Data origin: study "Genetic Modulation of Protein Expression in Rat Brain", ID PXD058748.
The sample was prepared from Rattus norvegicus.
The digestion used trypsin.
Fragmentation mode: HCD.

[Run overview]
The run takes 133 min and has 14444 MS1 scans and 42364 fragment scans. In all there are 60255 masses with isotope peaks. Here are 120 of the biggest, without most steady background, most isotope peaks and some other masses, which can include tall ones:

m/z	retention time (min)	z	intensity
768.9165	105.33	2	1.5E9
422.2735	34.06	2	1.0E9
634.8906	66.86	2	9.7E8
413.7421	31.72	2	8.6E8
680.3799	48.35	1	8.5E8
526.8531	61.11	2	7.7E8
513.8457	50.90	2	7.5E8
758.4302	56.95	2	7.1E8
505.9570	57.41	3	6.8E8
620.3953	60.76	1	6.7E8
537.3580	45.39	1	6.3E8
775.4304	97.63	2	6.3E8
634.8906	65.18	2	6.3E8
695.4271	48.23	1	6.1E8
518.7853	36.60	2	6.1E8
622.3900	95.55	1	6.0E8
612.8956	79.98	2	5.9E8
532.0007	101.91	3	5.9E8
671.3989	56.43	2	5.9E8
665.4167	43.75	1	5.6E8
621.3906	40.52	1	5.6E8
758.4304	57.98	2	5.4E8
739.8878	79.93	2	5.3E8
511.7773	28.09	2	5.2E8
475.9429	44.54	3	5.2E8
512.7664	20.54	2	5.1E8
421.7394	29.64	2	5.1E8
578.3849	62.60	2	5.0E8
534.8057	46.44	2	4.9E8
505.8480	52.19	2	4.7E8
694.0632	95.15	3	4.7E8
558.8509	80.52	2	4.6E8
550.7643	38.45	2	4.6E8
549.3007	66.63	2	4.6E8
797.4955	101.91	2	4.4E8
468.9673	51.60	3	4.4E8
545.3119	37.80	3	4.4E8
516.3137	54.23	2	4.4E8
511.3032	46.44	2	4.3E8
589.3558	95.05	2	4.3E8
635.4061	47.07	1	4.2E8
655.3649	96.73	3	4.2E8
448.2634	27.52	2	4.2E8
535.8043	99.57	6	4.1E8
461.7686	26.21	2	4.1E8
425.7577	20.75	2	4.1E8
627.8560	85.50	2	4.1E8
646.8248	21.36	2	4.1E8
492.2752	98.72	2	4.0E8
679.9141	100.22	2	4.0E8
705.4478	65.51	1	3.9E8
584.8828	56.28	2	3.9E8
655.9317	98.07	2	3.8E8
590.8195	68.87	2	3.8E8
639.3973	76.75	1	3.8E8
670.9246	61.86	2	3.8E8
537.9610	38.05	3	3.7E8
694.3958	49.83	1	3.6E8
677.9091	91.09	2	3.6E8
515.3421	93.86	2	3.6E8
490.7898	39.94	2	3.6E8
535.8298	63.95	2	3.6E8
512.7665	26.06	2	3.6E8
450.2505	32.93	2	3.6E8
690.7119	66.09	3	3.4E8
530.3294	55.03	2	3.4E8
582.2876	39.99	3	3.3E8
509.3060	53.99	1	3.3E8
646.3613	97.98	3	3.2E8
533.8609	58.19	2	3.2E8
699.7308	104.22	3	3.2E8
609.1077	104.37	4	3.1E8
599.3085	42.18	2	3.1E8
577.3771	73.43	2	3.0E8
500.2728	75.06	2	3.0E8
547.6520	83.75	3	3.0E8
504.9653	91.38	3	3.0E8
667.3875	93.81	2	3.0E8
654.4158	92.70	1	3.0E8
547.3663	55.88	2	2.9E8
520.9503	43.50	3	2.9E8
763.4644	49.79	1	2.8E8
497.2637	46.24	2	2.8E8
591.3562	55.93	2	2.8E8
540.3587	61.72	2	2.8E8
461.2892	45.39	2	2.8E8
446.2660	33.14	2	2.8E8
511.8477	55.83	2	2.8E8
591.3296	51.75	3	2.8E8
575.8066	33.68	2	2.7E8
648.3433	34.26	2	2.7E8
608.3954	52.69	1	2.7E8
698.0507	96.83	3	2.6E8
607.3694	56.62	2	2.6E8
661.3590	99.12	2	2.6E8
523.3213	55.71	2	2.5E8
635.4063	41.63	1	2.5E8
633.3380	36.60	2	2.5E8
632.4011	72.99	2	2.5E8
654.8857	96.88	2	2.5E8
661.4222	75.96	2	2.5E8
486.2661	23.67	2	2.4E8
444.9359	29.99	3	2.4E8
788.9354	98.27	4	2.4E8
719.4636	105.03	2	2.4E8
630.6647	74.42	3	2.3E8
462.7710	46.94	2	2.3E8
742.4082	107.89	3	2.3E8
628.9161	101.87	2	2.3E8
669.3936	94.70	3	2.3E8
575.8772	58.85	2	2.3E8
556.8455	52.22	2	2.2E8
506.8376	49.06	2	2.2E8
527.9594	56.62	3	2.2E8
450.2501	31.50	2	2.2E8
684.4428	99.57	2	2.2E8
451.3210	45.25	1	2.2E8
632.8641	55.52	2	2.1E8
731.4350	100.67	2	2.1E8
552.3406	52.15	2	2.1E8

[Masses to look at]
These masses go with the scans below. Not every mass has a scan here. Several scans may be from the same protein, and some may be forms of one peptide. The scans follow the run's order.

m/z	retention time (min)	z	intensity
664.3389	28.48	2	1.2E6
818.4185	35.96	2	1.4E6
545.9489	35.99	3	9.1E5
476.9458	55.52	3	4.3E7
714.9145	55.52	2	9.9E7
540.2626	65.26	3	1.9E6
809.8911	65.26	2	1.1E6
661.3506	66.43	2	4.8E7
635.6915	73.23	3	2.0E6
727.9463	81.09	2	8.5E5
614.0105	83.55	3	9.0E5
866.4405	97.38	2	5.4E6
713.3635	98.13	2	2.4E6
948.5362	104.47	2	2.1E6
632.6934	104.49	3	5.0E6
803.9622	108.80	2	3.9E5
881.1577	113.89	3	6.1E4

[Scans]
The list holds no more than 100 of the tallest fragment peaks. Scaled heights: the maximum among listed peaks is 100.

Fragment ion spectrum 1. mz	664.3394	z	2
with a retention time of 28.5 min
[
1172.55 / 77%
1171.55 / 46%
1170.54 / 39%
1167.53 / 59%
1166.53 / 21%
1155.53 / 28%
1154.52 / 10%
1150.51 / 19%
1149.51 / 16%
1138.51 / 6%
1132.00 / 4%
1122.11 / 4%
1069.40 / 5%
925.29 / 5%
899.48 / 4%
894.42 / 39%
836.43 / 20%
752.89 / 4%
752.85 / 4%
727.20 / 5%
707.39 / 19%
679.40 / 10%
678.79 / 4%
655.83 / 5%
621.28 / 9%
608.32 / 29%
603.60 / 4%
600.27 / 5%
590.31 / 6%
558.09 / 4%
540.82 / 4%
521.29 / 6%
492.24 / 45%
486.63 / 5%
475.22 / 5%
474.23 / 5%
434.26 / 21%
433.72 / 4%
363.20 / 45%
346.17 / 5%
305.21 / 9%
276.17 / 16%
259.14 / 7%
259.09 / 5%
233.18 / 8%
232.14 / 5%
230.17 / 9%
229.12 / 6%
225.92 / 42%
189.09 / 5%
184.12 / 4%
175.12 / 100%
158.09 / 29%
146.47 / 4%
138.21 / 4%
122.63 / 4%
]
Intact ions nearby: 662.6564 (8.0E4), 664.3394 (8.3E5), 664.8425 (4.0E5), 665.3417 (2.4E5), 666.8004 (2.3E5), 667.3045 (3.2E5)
Rank 1: [+304.2071]-ESSVEESTR
Reliability: 0.99
From: Zinc finger protein 106 (Zfp106, A0A0G2K2F8)
Assigned peaks: 175.12 -> y1, 363.20 -> y3, 492.24 -> y4, 894.42 -> y8, 158.09 -> y1-NH3, 608.32 -> b3, 434.26 -> b1, 836.43 -> b5, 707.39 -> b4, 276.17 -> y2, 679.40 -> a4, 305.21 -> cleaved tag, 621.28 -> y5, 259.14 -> y2-NH3, 229.12 -> VE internal, 590.31 -> b3-H2O, 521.29 -> b2, 346.17 -> y3-NH3, 189.09 -> ST internal, 259.09 -> EE internal, 475.22 -> y4-NH3, 474.23 -> y4-H2O

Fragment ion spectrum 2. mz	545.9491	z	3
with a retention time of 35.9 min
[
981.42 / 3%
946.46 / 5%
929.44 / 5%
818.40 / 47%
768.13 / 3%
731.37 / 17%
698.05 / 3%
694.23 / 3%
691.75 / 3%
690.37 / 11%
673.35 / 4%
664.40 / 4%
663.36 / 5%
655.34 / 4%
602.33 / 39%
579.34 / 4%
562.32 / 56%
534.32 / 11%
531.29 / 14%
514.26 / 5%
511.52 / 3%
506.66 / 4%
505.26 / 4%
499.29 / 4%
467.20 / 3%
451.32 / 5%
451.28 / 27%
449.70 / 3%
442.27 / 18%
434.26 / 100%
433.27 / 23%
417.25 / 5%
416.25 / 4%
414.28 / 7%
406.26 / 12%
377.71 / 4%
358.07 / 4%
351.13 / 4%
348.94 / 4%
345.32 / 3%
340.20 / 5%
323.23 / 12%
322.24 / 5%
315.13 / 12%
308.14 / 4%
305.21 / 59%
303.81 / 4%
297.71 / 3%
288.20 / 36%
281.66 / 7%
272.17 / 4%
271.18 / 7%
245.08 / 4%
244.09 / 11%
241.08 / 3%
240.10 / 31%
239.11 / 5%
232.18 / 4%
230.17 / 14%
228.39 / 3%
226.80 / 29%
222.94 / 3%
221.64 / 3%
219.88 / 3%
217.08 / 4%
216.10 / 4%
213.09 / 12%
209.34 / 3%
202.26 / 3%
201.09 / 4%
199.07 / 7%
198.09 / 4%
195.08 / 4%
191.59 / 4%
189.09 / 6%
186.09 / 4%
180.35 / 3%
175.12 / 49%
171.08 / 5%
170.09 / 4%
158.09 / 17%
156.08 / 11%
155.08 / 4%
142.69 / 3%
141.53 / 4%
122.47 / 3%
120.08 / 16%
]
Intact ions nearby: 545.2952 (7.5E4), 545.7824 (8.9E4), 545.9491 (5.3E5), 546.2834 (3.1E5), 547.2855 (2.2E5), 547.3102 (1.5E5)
Rank 1: [+304.2071]-EQQQSEANELR
Reliability: 0.99
From: G kinase-anchoring protein 1 (Gkap1, Q5XIG5)
Assigned peaks: 434.26 -> b1, 305.21 -> cleaved tag, 562.32 -> b2, 175.12 -> y1, 818.40 -> y7, 602.33 -> y5, 288.20 -> y2, 731.37 -> y6, 158.09 -> y1-NH3, 531.29 -> y4, 406.26 -> a1, 315.13 -> EAN internal, 244.09 -> NE internal, 690.37 -> b3, 534.32 -> a2, 271.18 -> y2-NH3, 199.07 -> SE-H2O internal, 189.09 -> SE-CO internal, 514.26 -> y4-NH3, 946.46 -> y8, 929.44 -> y8-NH3, 417.25 -> y3, 186.09 -> AN internal, 198.09 -> QS-H2O internal, 217.08 -> SE internal, 201.09 -> EA internal, 216.10 -> QS internal, 673.35 -> b3-NH3

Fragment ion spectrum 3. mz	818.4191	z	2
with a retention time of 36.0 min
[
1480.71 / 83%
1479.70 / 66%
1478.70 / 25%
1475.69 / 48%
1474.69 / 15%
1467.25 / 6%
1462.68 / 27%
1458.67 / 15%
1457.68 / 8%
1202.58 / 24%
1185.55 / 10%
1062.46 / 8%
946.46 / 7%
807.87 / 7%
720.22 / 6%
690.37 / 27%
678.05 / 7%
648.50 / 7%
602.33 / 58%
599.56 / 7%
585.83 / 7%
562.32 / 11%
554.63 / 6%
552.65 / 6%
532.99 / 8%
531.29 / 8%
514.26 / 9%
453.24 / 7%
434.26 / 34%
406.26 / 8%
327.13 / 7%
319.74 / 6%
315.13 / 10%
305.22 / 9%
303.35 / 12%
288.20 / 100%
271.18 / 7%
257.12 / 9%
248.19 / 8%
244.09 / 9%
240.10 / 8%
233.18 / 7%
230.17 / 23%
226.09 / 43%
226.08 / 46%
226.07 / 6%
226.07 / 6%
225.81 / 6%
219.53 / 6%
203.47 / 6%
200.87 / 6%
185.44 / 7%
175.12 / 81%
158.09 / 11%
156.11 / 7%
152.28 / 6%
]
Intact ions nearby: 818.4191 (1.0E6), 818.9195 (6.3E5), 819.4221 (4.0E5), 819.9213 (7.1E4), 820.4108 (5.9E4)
Same neutral mass as scan 2, at another charge and at about the same time. Shared peaks include that scan's b1, b2, b3, y1, y2, y4, y5 and y8.
Rank 1: [+304.2071]-EQQQSEANELR
Reliability: 0.99
From: G kinase-anchoring protein 1 (Gkap1, Q5XIG5)
Assigned peaks: 288.20 -> y2, 175.12 -> y1, 602.33 -> y5, 434.26 -> b1, 690.37 -> b3, 1202.58 -> y10, 158.09 -> y1-NH3, 562.32 -> b2, 1185.55 -> y10-NH3, 315.13 -> EAN internal, 305.22 -> cleaved tag, 514.26 -> y4-NH3, 531.29 -> y4, 406.26 -> a1, 271.18 -> y2-NH3, 946.46 -> y8

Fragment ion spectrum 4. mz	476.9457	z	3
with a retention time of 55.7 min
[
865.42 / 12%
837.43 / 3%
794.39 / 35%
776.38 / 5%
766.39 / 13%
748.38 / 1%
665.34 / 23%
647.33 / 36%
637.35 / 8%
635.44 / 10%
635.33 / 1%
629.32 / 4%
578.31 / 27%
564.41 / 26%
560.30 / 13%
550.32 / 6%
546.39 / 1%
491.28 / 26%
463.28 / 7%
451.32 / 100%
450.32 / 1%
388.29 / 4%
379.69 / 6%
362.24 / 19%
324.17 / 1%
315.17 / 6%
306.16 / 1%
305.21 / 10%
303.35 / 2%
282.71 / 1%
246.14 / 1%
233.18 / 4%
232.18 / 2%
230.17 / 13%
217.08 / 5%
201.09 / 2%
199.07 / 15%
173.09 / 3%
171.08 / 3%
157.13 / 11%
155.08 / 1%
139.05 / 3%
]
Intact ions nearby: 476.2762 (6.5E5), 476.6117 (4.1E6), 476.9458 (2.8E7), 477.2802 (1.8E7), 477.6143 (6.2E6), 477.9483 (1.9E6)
Rank 1: [+304.2071]-GESSEALK[+304.2071]
Reliability: 0.99
From: Microtubule-associated protein 1A (Map1a, P34926)
Assigned peaks: 451.32 -> y1, 647.33 -> b4-H2O, 794.39 -> b5, 578.31 -> b3, 491.28 -> b2, 564.41 -> y2, 665.34 -> b4, 362.24 -> b1, 199.07 -> ES-H2O internal, 766.39 -> a5, 560.30 -> b3-H2O, 865.42 -> b6, 305.21 -> cleaved tag, 635.44 -> y3, 637.35 -> a4, 463.28 -> a2, 550.32 -> a3, 217.08 -> ES internal, 776.38 -> b5-H2O, 837.43 -> a6, 173.09 -> EA-CO internal, 201.09 -> EA internal, 282.71 -> y2^2, 546.39 -> y2-H2O

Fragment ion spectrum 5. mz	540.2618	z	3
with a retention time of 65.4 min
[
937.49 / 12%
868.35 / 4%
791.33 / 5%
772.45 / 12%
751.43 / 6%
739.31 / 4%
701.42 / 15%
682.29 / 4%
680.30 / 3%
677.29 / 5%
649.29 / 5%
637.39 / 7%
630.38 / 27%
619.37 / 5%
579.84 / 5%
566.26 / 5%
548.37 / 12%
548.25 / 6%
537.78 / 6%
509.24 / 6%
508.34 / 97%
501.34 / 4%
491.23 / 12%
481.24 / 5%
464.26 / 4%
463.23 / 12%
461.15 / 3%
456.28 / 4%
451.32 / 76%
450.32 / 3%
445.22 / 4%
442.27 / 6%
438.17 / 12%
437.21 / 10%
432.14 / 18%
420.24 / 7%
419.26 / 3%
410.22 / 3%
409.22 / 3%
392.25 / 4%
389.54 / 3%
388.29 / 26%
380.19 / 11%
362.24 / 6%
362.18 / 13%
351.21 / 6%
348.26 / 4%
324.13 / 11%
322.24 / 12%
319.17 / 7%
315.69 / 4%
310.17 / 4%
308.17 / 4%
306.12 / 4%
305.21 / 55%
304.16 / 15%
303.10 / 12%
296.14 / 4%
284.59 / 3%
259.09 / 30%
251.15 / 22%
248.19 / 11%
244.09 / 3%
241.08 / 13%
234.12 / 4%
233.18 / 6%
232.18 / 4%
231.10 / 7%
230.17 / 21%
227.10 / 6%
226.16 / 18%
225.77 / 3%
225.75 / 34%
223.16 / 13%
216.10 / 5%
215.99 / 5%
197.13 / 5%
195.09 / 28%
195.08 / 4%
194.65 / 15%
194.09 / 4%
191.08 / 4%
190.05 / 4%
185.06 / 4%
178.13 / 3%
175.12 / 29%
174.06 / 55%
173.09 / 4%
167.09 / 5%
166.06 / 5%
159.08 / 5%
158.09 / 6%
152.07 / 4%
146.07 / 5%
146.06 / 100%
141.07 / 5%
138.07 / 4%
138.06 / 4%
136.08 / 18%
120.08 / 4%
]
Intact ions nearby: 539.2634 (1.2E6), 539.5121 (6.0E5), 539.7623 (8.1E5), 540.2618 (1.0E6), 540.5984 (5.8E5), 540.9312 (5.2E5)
Rank 1: [+42.0106]-MEELHGENEGK[+304.2071]
Reliability: 0.99
From: Transcription elongation factor A like 3 (Tceal6, M0RBL8)
Assigned peaks: 146.06 -> a1, 508.34 -> y2, 451.32 -> y1, 305.21 -> cleaved tag, 174.06 -> b1, 432.14 -> b3, 226.16 -> y1^2, 362.18 -> ELH-H2O internal, 438.17 -> HGEN internal, 303.10 -> b2, 937.49 -> y6, 324.13 -> HGE internal, 380.19 -> ELH internal, 437.21 -> ELHG internal, 637.39 -> y3, 537.78 -> y7^2, 509.24 -> EELH internal, 751.43 -> y4, 619.37 -> y3-H2O, 739.31 -> b6, 306.12 -> HGE-H2O internal, 868.35 -> b7, 682.29 -> b5, 308.17 -> LHG internal

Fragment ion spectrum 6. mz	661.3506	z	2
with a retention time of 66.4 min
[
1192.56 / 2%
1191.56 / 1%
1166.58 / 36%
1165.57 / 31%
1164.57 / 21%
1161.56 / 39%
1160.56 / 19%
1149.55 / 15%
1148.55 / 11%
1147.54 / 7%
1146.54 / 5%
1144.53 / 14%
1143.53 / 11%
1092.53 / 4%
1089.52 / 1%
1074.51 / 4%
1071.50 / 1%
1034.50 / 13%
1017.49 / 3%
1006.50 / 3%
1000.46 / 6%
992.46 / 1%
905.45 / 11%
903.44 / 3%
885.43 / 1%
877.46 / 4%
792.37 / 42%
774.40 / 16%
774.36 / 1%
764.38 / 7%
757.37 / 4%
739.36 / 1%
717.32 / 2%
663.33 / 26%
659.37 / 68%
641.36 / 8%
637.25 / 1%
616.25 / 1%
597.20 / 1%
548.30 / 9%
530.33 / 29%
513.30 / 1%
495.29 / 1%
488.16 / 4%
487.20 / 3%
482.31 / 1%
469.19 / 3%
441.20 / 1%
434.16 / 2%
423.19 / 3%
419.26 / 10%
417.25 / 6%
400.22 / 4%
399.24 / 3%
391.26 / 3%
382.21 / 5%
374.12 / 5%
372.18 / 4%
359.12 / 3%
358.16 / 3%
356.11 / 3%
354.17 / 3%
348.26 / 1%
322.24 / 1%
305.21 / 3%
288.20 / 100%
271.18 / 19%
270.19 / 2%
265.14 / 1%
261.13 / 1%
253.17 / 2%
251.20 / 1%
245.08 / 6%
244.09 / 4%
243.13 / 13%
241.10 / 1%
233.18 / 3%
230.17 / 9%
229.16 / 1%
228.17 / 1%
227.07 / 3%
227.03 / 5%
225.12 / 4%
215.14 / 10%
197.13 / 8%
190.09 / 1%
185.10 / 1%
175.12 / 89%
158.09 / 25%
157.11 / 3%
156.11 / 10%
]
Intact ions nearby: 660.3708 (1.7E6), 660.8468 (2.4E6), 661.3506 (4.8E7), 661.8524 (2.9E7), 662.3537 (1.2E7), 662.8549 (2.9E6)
Rank 1: [+304.2071]-NEDELELR
Reliability: 0.99
From: Sorbin and SH3 domain-containing protein 2 (Sorbs2, O35413)
Assigned peaks: 288.20 -> y2, 175.12 -> y1, 659.37 -> y5, 792.37 -> b4, 530.33 -> y4, 663.33 -> b3, 158.09 -> y1-NH3, 271.18 -> y2-NH3, 774.40 -> y6, 243.13 -> EL internal, 1034.50 -> b6, 905.45 -> b5, 215.14 -> EL-CO internal, 419.26 -> b1, 548.30 -> b2, 641.36 -> y5-H2O, 764.38 -> a4, 245.08 -> ED internal, 417.25 -> y3, 374.12 -> EDE internal, 400.22 -> y3-NH3, 877.46 -> a5, 372.18 -> ELE internal, 225.12 -> EL-H2O internal, 757.37 -> y6-NH3, 305.21 -> cleaved tag, 227.07 -> ED-H2O internal, 1006.50 -> a6, 358.16 -> DEL internal, 157.11 -> y1-H2O, 903.44 -> y7, 391.26 -> a1, 356.11 -> EDE-H2O internal, 354.17 -> ELE-H2O internal, 399.24 -> y3-H2O, 487.20 -> EDEL internal, 270.19 -> y2-H2O, 513.30 -> y4-NH3, 885.43 -> y7-H2O, 774.36 -> b4-H2O

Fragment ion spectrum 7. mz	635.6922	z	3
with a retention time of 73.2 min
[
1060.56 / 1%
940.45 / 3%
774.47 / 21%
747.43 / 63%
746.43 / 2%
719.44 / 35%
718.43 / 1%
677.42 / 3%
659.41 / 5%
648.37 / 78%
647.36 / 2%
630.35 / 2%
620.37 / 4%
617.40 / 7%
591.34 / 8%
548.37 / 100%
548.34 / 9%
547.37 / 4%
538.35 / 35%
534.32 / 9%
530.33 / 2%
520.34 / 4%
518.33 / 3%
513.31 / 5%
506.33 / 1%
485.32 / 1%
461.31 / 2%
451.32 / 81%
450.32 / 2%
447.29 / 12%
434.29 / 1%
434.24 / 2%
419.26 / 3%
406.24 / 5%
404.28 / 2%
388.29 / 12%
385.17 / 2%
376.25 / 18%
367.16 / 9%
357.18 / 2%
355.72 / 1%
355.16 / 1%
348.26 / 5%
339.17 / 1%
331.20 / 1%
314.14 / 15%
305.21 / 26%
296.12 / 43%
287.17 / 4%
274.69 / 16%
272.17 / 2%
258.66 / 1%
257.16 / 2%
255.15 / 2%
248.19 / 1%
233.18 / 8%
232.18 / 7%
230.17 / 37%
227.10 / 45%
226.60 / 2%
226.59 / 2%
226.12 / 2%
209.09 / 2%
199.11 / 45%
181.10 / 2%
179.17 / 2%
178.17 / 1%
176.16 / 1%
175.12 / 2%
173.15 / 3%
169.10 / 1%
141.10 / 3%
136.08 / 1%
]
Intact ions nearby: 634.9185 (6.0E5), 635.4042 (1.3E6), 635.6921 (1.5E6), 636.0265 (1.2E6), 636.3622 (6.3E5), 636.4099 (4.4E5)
Rank 1: [+304.2071]-AASGGVPESAPEPK[+304.2071]
Reliability: 0.99
From: Potassium/sodium hyperpolarization-activated cyclic nucleotide-gated channel 3 (Hcn3, Q9JKA8)
Assigned peaks: 548.37 -> y2, 451.32 -> y1, 648.37 -> b5, 747.43 -> b6, 227.10 -> PE internal, 199.11 -> PE-CO internal, 296.12 -> PES-H2O internal, 719.44 -> a6, 305.21 -> cleaved tag, 774.47 -> y4, 376.25 -> b1, 274.69 -> y2^2, 314.14 -> PES internal, 447.29 -> b2, 534.32 -> b3, 591.34 -> b4, 348.26 -> a1, 659.41 -> y3-H2O, 620.37 -> a5, 677.42 -> y3, 141.10 -> AP-CO internal, 209.09 -> PE-H2O internal, 630.35 -> b5-H2O, 385.17 -> PESA internal, 169.10 -> AP internal, 1060.56 -> b9, 434.29 -> y1-NH3, 506.33 -> a3

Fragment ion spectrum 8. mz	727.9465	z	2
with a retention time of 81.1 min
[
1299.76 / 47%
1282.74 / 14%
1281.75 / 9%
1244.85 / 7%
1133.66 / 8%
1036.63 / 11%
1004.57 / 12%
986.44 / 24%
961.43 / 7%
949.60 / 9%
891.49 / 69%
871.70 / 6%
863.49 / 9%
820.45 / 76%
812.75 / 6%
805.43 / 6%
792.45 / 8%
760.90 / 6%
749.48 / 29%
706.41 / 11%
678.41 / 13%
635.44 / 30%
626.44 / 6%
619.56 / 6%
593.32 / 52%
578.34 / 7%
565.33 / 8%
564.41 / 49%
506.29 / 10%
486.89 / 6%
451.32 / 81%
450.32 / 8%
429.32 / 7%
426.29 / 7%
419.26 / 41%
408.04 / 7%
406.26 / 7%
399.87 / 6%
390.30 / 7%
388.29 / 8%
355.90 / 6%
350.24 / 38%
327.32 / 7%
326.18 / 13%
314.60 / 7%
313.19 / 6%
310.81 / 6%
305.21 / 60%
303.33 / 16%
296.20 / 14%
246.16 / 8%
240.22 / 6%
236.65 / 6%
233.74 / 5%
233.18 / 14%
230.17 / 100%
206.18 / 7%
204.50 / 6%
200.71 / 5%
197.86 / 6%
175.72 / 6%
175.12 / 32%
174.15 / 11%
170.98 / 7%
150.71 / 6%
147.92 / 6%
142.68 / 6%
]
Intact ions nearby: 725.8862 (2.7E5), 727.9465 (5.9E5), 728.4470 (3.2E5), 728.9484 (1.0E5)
Rank 1: [+304.2071]-NSSLNALK[+304.2071]
Reliability: 0.99
From: Sorbin and SH3 domain-containing protein 2 (Sorbs2, O35413)
Assigned peaks: 451.32 -> y1, 820.45 -> b5, 891.49 -> b6, 305.21 -> cleaved tag, 593.32 -> b3, 564.41 -> y2, 419.26 -> b1, 635.44 -> y3, 749.48 -> y4, 678.41 -> a4, 1004.57 -> b7, 706.41 -> b4, 1036.63 -> y7, 506.29 -> b2, 863.49 -> a6, 949.60 -> y6, 565.33 -> a3, 792.45 -> a5

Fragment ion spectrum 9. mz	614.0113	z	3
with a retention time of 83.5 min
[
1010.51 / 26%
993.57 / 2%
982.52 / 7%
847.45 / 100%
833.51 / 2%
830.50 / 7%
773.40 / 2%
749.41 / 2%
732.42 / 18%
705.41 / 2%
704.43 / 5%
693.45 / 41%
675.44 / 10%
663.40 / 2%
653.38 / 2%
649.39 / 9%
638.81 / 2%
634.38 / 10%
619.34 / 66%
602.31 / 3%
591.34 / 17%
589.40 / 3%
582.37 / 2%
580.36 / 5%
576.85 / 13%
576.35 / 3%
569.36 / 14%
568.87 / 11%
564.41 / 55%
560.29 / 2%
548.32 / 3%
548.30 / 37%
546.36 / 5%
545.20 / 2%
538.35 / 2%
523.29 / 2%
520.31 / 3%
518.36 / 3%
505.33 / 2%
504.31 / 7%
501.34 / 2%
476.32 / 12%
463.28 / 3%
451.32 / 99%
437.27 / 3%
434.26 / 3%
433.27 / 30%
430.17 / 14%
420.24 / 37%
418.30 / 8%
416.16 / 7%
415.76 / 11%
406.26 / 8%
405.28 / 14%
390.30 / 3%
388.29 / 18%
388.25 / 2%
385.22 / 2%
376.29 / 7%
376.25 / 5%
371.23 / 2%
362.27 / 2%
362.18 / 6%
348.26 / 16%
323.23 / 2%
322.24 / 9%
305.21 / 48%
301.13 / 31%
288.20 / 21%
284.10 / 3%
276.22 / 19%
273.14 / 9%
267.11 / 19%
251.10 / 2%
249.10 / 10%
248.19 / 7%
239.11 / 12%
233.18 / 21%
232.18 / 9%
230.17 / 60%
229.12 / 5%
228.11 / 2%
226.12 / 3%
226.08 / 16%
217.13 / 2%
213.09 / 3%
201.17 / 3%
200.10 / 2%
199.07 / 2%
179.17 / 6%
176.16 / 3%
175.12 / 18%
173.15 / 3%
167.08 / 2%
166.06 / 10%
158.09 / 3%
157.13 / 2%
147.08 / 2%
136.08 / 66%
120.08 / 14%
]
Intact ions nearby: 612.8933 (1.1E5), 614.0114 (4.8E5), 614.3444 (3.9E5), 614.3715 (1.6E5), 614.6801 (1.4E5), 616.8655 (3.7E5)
Rank 1: [+304.2071]-DQAIDYHELK[+304.2071]
Reliability: 0.99
From: Centrin 3 (Cetn3, M0RCW6)
Assigned peaks: 847.45 -> b5, 451.32 -> y1, 619.34 -> b3, 136.08 -> immonium Y, 564.41 -> y2, 305.21 -> cleaved tag, 693.45 -> y3, 548.30 -> b2, 420.24 -> b1, 301.13 -> YH internal, 1010.51 -> b6, 267.11 -> HE internal, 732.42 -> b4, 591.34 -> a3, 430.17 -> YHE internal, 239.11 -> HE-CO internal, 415.76 -> y4^2, 675.44 -> y3-H2O, 249.10 -> HE-H2O internal, 273.14 -> YH-CO internal, 830.50 -> y4, 982.52 -> a6, 416.16 -> DYH internal, 704.43 -> a4, 229.12 -> ID internal, 520.31 -> a2, 602.31 -> b3-NH3, 200.10 -> QA internal, 545.20 -> DYHE internal, 993.57 -> y5, 638.81 -> b8^2

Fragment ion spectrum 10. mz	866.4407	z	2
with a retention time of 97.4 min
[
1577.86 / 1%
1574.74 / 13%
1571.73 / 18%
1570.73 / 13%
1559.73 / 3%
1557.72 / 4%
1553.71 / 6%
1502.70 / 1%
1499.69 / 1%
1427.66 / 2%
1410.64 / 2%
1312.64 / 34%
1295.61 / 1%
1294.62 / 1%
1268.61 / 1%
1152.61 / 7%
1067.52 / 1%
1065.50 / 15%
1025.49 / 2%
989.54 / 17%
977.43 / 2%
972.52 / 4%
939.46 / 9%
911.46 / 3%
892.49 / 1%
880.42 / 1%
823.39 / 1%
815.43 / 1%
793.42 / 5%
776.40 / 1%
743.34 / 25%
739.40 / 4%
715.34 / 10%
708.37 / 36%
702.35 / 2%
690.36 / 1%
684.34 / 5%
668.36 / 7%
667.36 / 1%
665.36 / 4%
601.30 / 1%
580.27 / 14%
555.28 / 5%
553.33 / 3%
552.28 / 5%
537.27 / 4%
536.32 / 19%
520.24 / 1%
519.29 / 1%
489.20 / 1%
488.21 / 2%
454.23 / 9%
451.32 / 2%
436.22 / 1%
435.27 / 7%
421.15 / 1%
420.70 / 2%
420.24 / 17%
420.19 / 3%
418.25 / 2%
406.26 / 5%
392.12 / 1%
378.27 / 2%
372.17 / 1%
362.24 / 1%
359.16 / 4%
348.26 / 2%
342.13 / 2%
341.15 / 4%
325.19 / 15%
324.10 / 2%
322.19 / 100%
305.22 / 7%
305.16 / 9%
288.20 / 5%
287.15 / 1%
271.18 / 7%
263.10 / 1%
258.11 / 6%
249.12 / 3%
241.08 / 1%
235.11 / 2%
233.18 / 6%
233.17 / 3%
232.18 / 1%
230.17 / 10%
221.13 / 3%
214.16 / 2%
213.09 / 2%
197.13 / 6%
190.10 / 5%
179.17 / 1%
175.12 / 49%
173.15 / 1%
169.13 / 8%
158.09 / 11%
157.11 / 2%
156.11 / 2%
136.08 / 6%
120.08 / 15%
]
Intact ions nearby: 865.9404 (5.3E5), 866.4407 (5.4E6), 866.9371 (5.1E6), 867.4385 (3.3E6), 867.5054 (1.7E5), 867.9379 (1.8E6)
Rank 1: [+304.2071]-DC[+57.0215]YPVQETFIR
Reliability: 0.99
From: Mammalian ependymin-related protein 1 (Epdr1, Q5XII0)
Assigned peaks: 175.12 -> y1, 1312.64 -> y10, 743.34 -> b3, 536.32 -> y4, 420.24 -> b1, 989.54 -> y8, 120.08 -> immonium F, 325.19 -> PVQ internal, 580.27 -> b2, 158.09 -> y1-NH3, 715.34 -> a3, 939.46 -> b5, 454.23 -> PVQE internal, 169.13 -> PV-CO internal, 1152.61 -> y9, 435.27 -> y3, 305.22 -> cleaved tag, 271.18 -> y2-NH3, 136.08 -> immonium Y, 258.11 -> QE internal, 197.13 -> PV internal, 552.28 -> a2, 793.42 -> y6, 288.20 -> y2, 555.28 -> PVQET internal, 665.36 -> y5, 341.15 -> QET-H2O internal, 972.52 -> y8-NH3, 359.16 -> QET internal, 911.46 -> a5, 249.12 -> TF internal, 221.13 -> TF-CO internal, 702.35 -> PVQETF internal, 324.10 -> C[+57.0215]Y internal, 418.25 -> y3-NH3, 157.11 -> y1-H2O, 1427.66 -> b9-NH3, 776.40 -> y6-NH3, 1067.52 -> b6, 892.49 -> y7, 1295.61 -> y10-NH3, 421.15 -> C[+57.0215]YP internal, 519.29 -> y4-NH3, 1294.62 -> y10-H2O

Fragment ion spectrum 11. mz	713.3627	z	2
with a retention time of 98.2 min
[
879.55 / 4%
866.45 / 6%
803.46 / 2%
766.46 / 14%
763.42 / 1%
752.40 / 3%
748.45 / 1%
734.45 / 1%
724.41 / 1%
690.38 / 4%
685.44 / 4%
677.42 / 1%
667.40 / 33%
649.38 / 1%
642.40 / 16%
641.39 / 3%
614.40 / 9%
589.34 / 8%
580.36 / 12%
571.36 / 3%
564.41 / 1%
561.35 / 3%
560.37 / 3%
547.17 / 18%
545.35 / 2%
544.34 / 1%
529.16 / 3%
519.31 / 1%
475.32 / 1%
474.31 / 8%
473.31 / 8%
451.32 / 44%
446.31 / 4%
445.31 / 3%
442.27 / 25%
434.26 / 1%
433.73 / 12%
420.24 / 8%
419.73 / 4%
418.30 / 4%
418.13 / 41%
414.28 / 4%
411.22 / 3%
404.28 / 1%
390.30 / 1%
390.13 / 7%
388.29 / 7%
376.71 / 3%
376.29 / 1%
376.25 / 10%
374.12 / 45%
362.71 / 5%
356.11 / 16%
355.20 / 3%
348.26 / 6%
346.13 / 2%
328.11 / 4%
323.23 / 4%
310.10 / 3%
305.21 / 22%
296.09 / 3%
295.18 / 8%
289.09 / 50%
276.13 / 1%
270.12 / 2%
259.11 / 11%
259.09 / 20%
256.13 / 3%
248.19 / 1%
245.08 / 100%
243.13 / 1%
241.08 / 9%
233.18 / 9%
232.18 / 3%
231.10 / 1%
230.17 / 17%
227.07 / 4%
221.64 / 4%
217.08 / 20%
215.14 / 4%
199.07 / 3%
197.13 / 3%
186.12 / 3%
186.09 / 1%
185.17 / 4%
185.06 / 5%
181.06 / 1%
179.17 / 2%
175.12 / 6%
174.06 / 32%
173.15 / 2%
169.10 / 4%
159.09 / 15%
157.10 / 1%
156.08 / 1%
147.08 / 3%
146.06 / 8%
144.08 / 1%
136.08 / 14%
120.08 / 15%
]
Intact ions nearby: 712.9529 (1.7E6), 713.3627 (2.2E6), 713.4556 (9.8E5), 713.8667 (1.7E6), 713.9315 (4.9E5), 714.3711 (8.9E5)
Rank 1: [+42.0106]-MDEEIVSEK[+304.2071]
Reliability: 0.99
From: Sodium/hydrogen exchanger 6 (Slc9a6, D3ZJ86)
Assigned peaks: 289.09 -> b2, 374.12 -> DEE internal, 451.32 -> y1, 418.13 -> b3, 667.40 -> y3, 174.06 -> b1, 305.21 -> cleaved tag, 547.17 -> b4, 356.11 -> DEE-H2O internal, 766.46 -> y4, 580.36 -> y2, 146.06 -> a1, 390.13 -> a3, 879.55 -> y5, 529.16 -> b4-H2O, 748.45 -> y4-H2O, 649.38 -> y3-H2O

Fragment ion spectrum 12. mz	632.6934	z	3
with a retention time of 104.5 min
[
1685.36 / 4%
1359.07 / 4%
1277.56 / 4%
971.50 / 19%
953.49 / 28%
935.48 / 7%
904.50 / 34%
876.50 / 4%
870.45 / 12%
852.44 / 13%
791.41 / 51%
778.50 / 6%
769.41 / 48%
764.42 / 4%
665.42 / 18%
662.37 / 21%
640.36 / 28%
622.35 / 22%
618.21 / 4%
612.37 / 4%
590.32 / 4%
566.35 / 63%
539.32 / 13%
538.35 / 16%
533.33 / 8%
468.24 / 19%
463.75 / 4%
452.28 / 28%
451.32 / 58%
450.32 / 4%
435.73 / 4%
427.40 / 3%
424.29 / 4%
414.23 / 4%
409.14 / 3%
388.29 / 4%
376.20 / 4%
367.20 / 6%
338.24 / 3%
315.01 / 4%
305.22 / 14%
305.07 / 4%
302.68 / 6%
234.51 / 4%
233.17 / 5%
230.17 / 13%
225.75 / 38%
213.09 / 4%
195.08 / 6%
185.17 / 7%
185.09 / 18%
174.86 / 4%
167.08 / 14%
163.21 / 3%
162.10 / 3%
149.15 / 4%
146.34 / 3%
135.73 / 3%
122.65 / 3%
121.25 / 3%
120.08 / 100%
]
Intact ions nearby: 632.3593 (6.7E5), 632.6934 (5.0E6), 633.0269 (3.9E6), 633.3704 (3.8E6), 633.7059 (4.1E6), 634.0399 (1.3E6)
Rank 1: [+304.2071]-FSTETTFLVDK[+304.2071]
Reliability: 0.99
From: Coatomer subunit delta (Arcn1, Q66H80)
Assigned peaks: 120.08 -> immonium F, 566.35 -> y2, 451.32 -> y1, 769.41 -> b4, 452.28 -> b1, 640.36 -> b3, 953.49 -> b6-H2O, 622.35 -> b3-H2O, 971.50 -> b6, 665.42 -> y3, 305.22 -> cleaved tag, 852.44 -> b5-H2O, 539.32 -> b2, 870.45 -> b5, 778.50 -> y4, 424.29 -> a1, 612.37 -> a3

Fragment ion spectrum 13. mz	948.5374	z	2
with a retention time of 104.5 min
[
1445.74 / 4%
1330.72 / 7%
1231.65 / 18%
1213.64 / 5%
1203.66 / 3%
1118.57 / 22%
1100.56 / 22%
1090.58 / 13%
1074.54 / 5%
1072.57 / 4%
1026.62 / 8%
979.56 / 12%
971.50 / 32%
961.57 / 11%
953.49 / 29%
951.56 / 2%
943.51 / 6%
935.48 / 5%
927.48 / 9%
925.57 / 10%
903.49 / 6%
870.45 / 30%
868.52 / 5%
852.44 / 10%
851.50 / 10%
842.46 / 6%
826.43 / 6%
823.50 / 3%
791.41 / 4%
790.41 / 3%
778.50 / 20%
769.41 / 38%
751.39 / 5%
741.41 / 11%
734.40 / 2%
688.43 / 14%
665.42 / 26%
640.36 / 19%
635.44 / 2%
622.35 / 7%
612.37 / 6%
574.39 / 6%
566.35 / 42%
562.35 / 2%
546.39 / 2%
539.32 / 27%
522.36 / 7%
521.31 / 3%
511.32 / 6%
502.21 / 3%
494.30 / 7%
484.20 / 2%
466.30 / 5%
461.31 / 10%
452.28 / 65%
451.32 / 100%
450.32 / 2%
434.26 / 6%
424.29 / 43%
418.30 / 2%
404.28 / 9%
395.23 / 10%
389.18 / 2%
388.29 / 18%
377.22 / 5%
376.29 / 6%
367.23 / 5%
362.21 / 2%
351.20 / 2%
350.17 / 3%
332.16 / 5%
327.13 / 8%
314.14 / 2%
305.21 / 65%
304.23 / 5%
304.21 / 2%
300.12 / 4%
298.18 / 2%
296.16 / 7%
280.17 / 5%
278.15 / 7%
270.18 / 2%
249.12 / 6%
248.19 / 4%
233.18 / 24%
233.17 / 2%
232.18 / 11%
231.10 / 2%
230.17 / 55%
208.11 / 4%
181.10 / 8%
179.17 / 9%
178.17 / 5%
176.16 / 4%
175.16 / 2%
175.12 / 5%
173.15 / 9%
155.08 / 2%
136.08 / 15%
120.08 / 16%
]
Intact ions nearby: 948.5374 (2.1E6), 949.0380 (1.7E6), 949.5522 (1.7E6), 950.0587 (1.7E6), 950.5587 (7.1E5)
Same neutral mass as scan 12, at another charge and at about the same time. The peaks in common include that scan's b3, b4, b5, b6, y1, y2, y3 and y4.
Rank 1: [+304.2071]-FSTETTFLVDK[+304.2071]
Reliability: 0.99
From: Coatomer subunit delta (Arcn1, Q66H80)
Assigned peaks: 451.32 -> y1, 305.21 -> cleaved tag, 452.28 -> b1, 424.29 -> a1, 566.35 -> y2, 769.41 -> b4, 971.50 -> b6, 870.45 -> b5, 953.49 -> b6-H2O, 539.32 -> b2, 665.42 -> y3, 1118.57 -> b7, 1100.56 -> b7-H2O, 778.50 -> y4, 640.36 -> b3, 1231.65 -> b8, 120.08 -> immonium F, 1090.58 -> a7, 741.41 -> a4, 925.57 -> y5, 852.44 -> b5-H2O, 1026.62 -> y6, 1330.72 -> b9, 622.35 -> b3-H2O, 612.37 -> a3, 943.51 -> a6, 249.12 -> TF internal, 511.32 -> a2, 842.46 -> a5, 332.16 -> TTF-H2O internal, 1213.64 -> b8-H2O, 751.39 -> b4-H2O, 1445.74 -> b10, 1203.66 -> a8, 350.17 -> TTF internal, 521.31 -> b2-H2O, 362.21 -> TFL internal, 231.10 -> TE internal

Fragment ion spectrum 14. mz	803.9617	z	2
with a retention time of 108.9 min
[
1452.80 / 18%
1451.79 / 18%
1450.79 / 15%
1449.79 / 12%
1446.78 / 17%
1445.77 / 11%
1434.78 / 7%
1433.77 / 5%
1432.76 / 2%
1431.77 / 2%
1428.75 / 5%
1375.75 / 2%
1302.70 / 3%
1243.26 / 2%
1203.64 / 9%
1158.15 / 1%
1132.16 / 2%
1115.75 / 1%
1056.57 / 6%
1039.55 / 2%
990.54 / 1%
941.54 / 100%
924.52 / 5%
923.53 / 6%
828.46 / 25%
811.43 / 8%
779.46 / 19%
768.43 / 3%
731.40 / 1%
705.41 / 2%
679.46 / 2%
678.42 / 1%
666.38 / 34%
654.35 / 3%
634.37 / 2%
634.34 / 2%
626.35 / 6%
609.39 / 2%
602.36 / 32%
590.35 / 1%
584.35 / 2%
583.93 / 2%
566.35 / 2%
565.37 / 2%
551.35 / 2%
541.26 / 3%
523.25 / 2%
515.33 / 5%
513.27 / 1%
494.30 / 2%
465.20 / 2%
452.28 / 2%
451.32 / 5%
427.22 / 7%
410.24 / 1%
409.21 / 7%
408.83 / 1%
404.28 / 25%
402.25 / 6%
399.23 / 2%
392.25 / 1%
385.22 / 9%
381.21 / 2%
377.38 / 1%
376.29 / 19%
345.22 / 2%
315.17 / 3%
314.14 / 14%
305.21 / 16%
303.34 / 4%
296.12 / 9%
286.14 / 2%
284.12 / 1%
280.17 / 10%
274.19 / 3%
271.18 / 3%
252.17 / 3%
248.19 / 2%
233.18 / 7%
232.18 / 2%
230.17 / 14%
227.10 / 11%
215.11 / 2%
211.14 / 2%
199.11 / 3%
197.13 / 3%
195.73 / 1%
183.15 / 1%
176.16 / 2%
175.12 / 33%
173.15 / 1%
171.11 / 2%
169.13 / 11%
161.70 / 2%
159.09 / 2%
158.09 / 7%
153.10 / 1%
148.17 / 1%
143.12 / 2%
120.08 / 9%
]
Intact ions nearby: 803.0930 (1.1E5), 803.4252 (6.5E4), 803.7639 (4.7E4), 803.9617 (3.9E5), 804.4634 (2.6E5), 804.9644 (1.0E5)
Rank 1: [+304.2071]-VFDLPESLGGIR
Reliability: 0.99
From: Kelch-like family member 13 (Klhl13, F1LM44)
Assigned peaks: 941.54 -> y9, 666.38 -> b3, 175.12 -> y1, 602.36 -> y6, 828.46 -> y8, 404.28 -> b1, 376.29 -> a1, 779.46 -> b4, 305.21 -> cleaved tag, 314.14 -> PES internal, 227.10 -> PE internal, 385.22 -> y4-NH3, 296.12 -> PES-H2O internal, 1203.64 -> y11, 120.08 -> immonium F, 811.43 -> y8-NH3, 158.09 -> y1-NH3, 427.22 -> LPES internal, 402.25 -> y4, 923.53 -> y9-H2O, 1056.57 -> y10, 515.33 -> y5, 924.52 -> y9-NH3, 315.17 -> SLGG internal, 541.26 -> PESLGG internal, 199.11 -> PE-CO internal, 271.18 -> y2-NH3, 143.12 -> LG-CO internal, 345.22 -> y3, 551.35 -> b2, 171.11 -> LG internal, 584.35 -> y6-H2O, 211.14 -> LP internal, 1039.55 -> y10-NH3, 731.40 -> y7, 183.15 -> LP-CO internal

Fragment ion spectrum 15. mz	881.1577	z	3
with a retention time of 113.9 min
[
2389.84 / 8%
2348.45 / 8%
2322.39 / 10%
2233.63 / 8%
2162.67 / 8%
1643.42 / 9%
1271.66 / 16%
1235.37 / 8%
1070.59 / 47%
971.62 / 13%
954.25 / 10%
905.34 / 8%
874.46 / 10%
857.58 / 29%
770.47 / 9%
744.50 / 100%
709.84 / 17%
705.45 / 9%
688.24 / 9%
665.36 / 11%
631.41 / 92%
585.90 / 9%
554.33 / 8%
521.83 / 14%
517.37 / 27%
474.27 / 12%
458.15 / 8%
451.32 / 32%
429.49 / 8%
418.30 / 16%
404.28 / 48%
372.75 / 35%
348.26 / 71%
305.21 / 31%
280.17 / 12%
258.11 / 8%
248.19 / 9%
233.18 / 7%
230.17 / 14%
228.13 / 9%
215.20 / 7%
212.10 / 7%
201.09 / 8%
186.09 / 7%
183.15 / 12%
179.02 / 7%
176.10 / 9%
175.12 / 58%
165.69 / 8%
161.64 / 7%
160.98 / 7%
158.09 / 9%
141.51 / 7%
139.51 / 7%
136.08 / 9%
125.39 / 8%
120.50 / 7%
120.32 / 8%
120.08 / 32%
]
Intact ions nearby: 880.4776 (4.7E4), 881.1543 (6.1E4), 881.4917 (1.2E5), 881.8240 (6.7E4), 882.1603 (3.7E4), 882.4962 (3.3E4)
Rank 1: [+304.2071]-VINIINAAQENSPVTVAEALDR
Reliability: 0.99
From: Phosphodiesterase (Pde8b, A0A8I5ZTX5)
Assigned peaks: 744.50 -> b4, 631.41 -> b3, 175.12 -> y1, 404.28 -> b1, 1070.59 -> y10, 305.21 -> cleaved tag, 857.58 -> b5, 517.37 -> b2, 1271.66 -> y12, 971.62 -> b6, 474.27 -> y4, 874.46 -> y8, 158.09 -> y1-NH3, 228.13 -> IN internal, 201.09 -> AE internal, 258.11 -> QE internal, 186.09 -> NA internal

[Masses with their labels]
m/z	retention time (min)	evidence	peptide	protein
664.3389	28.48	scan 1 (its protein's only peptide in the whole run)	[+304.2071]-ESSVEESTR	Zfp106 (rests on one peptide)
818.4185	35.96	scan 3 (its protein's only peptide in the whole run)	[+304.2071]-EQQQSEANELR	Gkap1 (rests on one peptide)
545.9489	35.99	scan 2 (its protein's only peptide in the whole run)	[+304.2071]-EQQQSEANELR	Gkap1 (rests on one peptide)
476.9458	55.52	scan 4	[+304.2071]-GESSEALK[+304.2071]	Map1a
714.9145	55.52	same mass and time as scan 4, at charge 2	[+304.2071]-GESSEALK[+304.2071]	Map1a
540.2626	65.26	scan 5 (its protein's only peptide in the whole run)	[+42.0106]-MEELHGENEGK[+304.2071]	Tceal6 (rests on one peptide)
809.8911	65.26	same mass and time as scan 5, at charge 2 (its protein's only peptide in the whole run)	[+42.0106]-MEELHGENEGK[+304.2071]	Tceal6 (rests on one peptide)
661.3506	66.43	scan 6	[+304.2071]-NEDELELR	Sorbs2
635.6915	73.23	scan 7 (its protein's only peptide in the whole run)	[+304.2071]-AASGGVPESAPEPK[+304.2071]	Hcn3 (rests on one peptide)
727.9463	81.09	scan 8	[+304.2071]-NSSLNALK[+304.2071]	Sorbs2
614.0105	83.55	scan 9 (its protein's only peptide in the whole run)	[+304.2071]-DQAIDYHELK[+304.2071]	Cetn3 (rests on one peptide)
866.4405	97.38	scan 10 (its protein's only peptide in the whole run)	[+304.2071]-DC[+57.0215]YPVQETFIR	Epdr1 (rests on one peptide)
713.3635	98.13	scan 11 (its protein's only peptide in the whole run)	[+42.0106]-MDEEIVSEK[+304.2071]	Slc9a6 (rests on one peptide)
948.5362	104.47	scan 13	[+304.2071]-FSTETTFLVDK[+304.2071]	Arcn1
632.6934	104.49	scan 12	[+304.2071]-FSTETTFLVDK[+304.2071]	Arcn1
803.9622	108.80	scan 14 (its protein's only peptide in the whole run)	[+304.2071]-VFDLPESLGGIR	Klhl13 (rests on one peptide)
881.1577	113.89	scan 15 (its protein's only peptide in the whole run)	[+304.2071]-VINIINAAQENSPVTVAEALDR	Pde8b (rests on one peptide)

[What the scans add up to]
- Scans 6 and 8: 2 peptides of Sorbin and SH3 domain-containing protein 2 (Sorbs2, O35413). These scans cover residues 866-873 and 1152-1159 of its 1196 residues.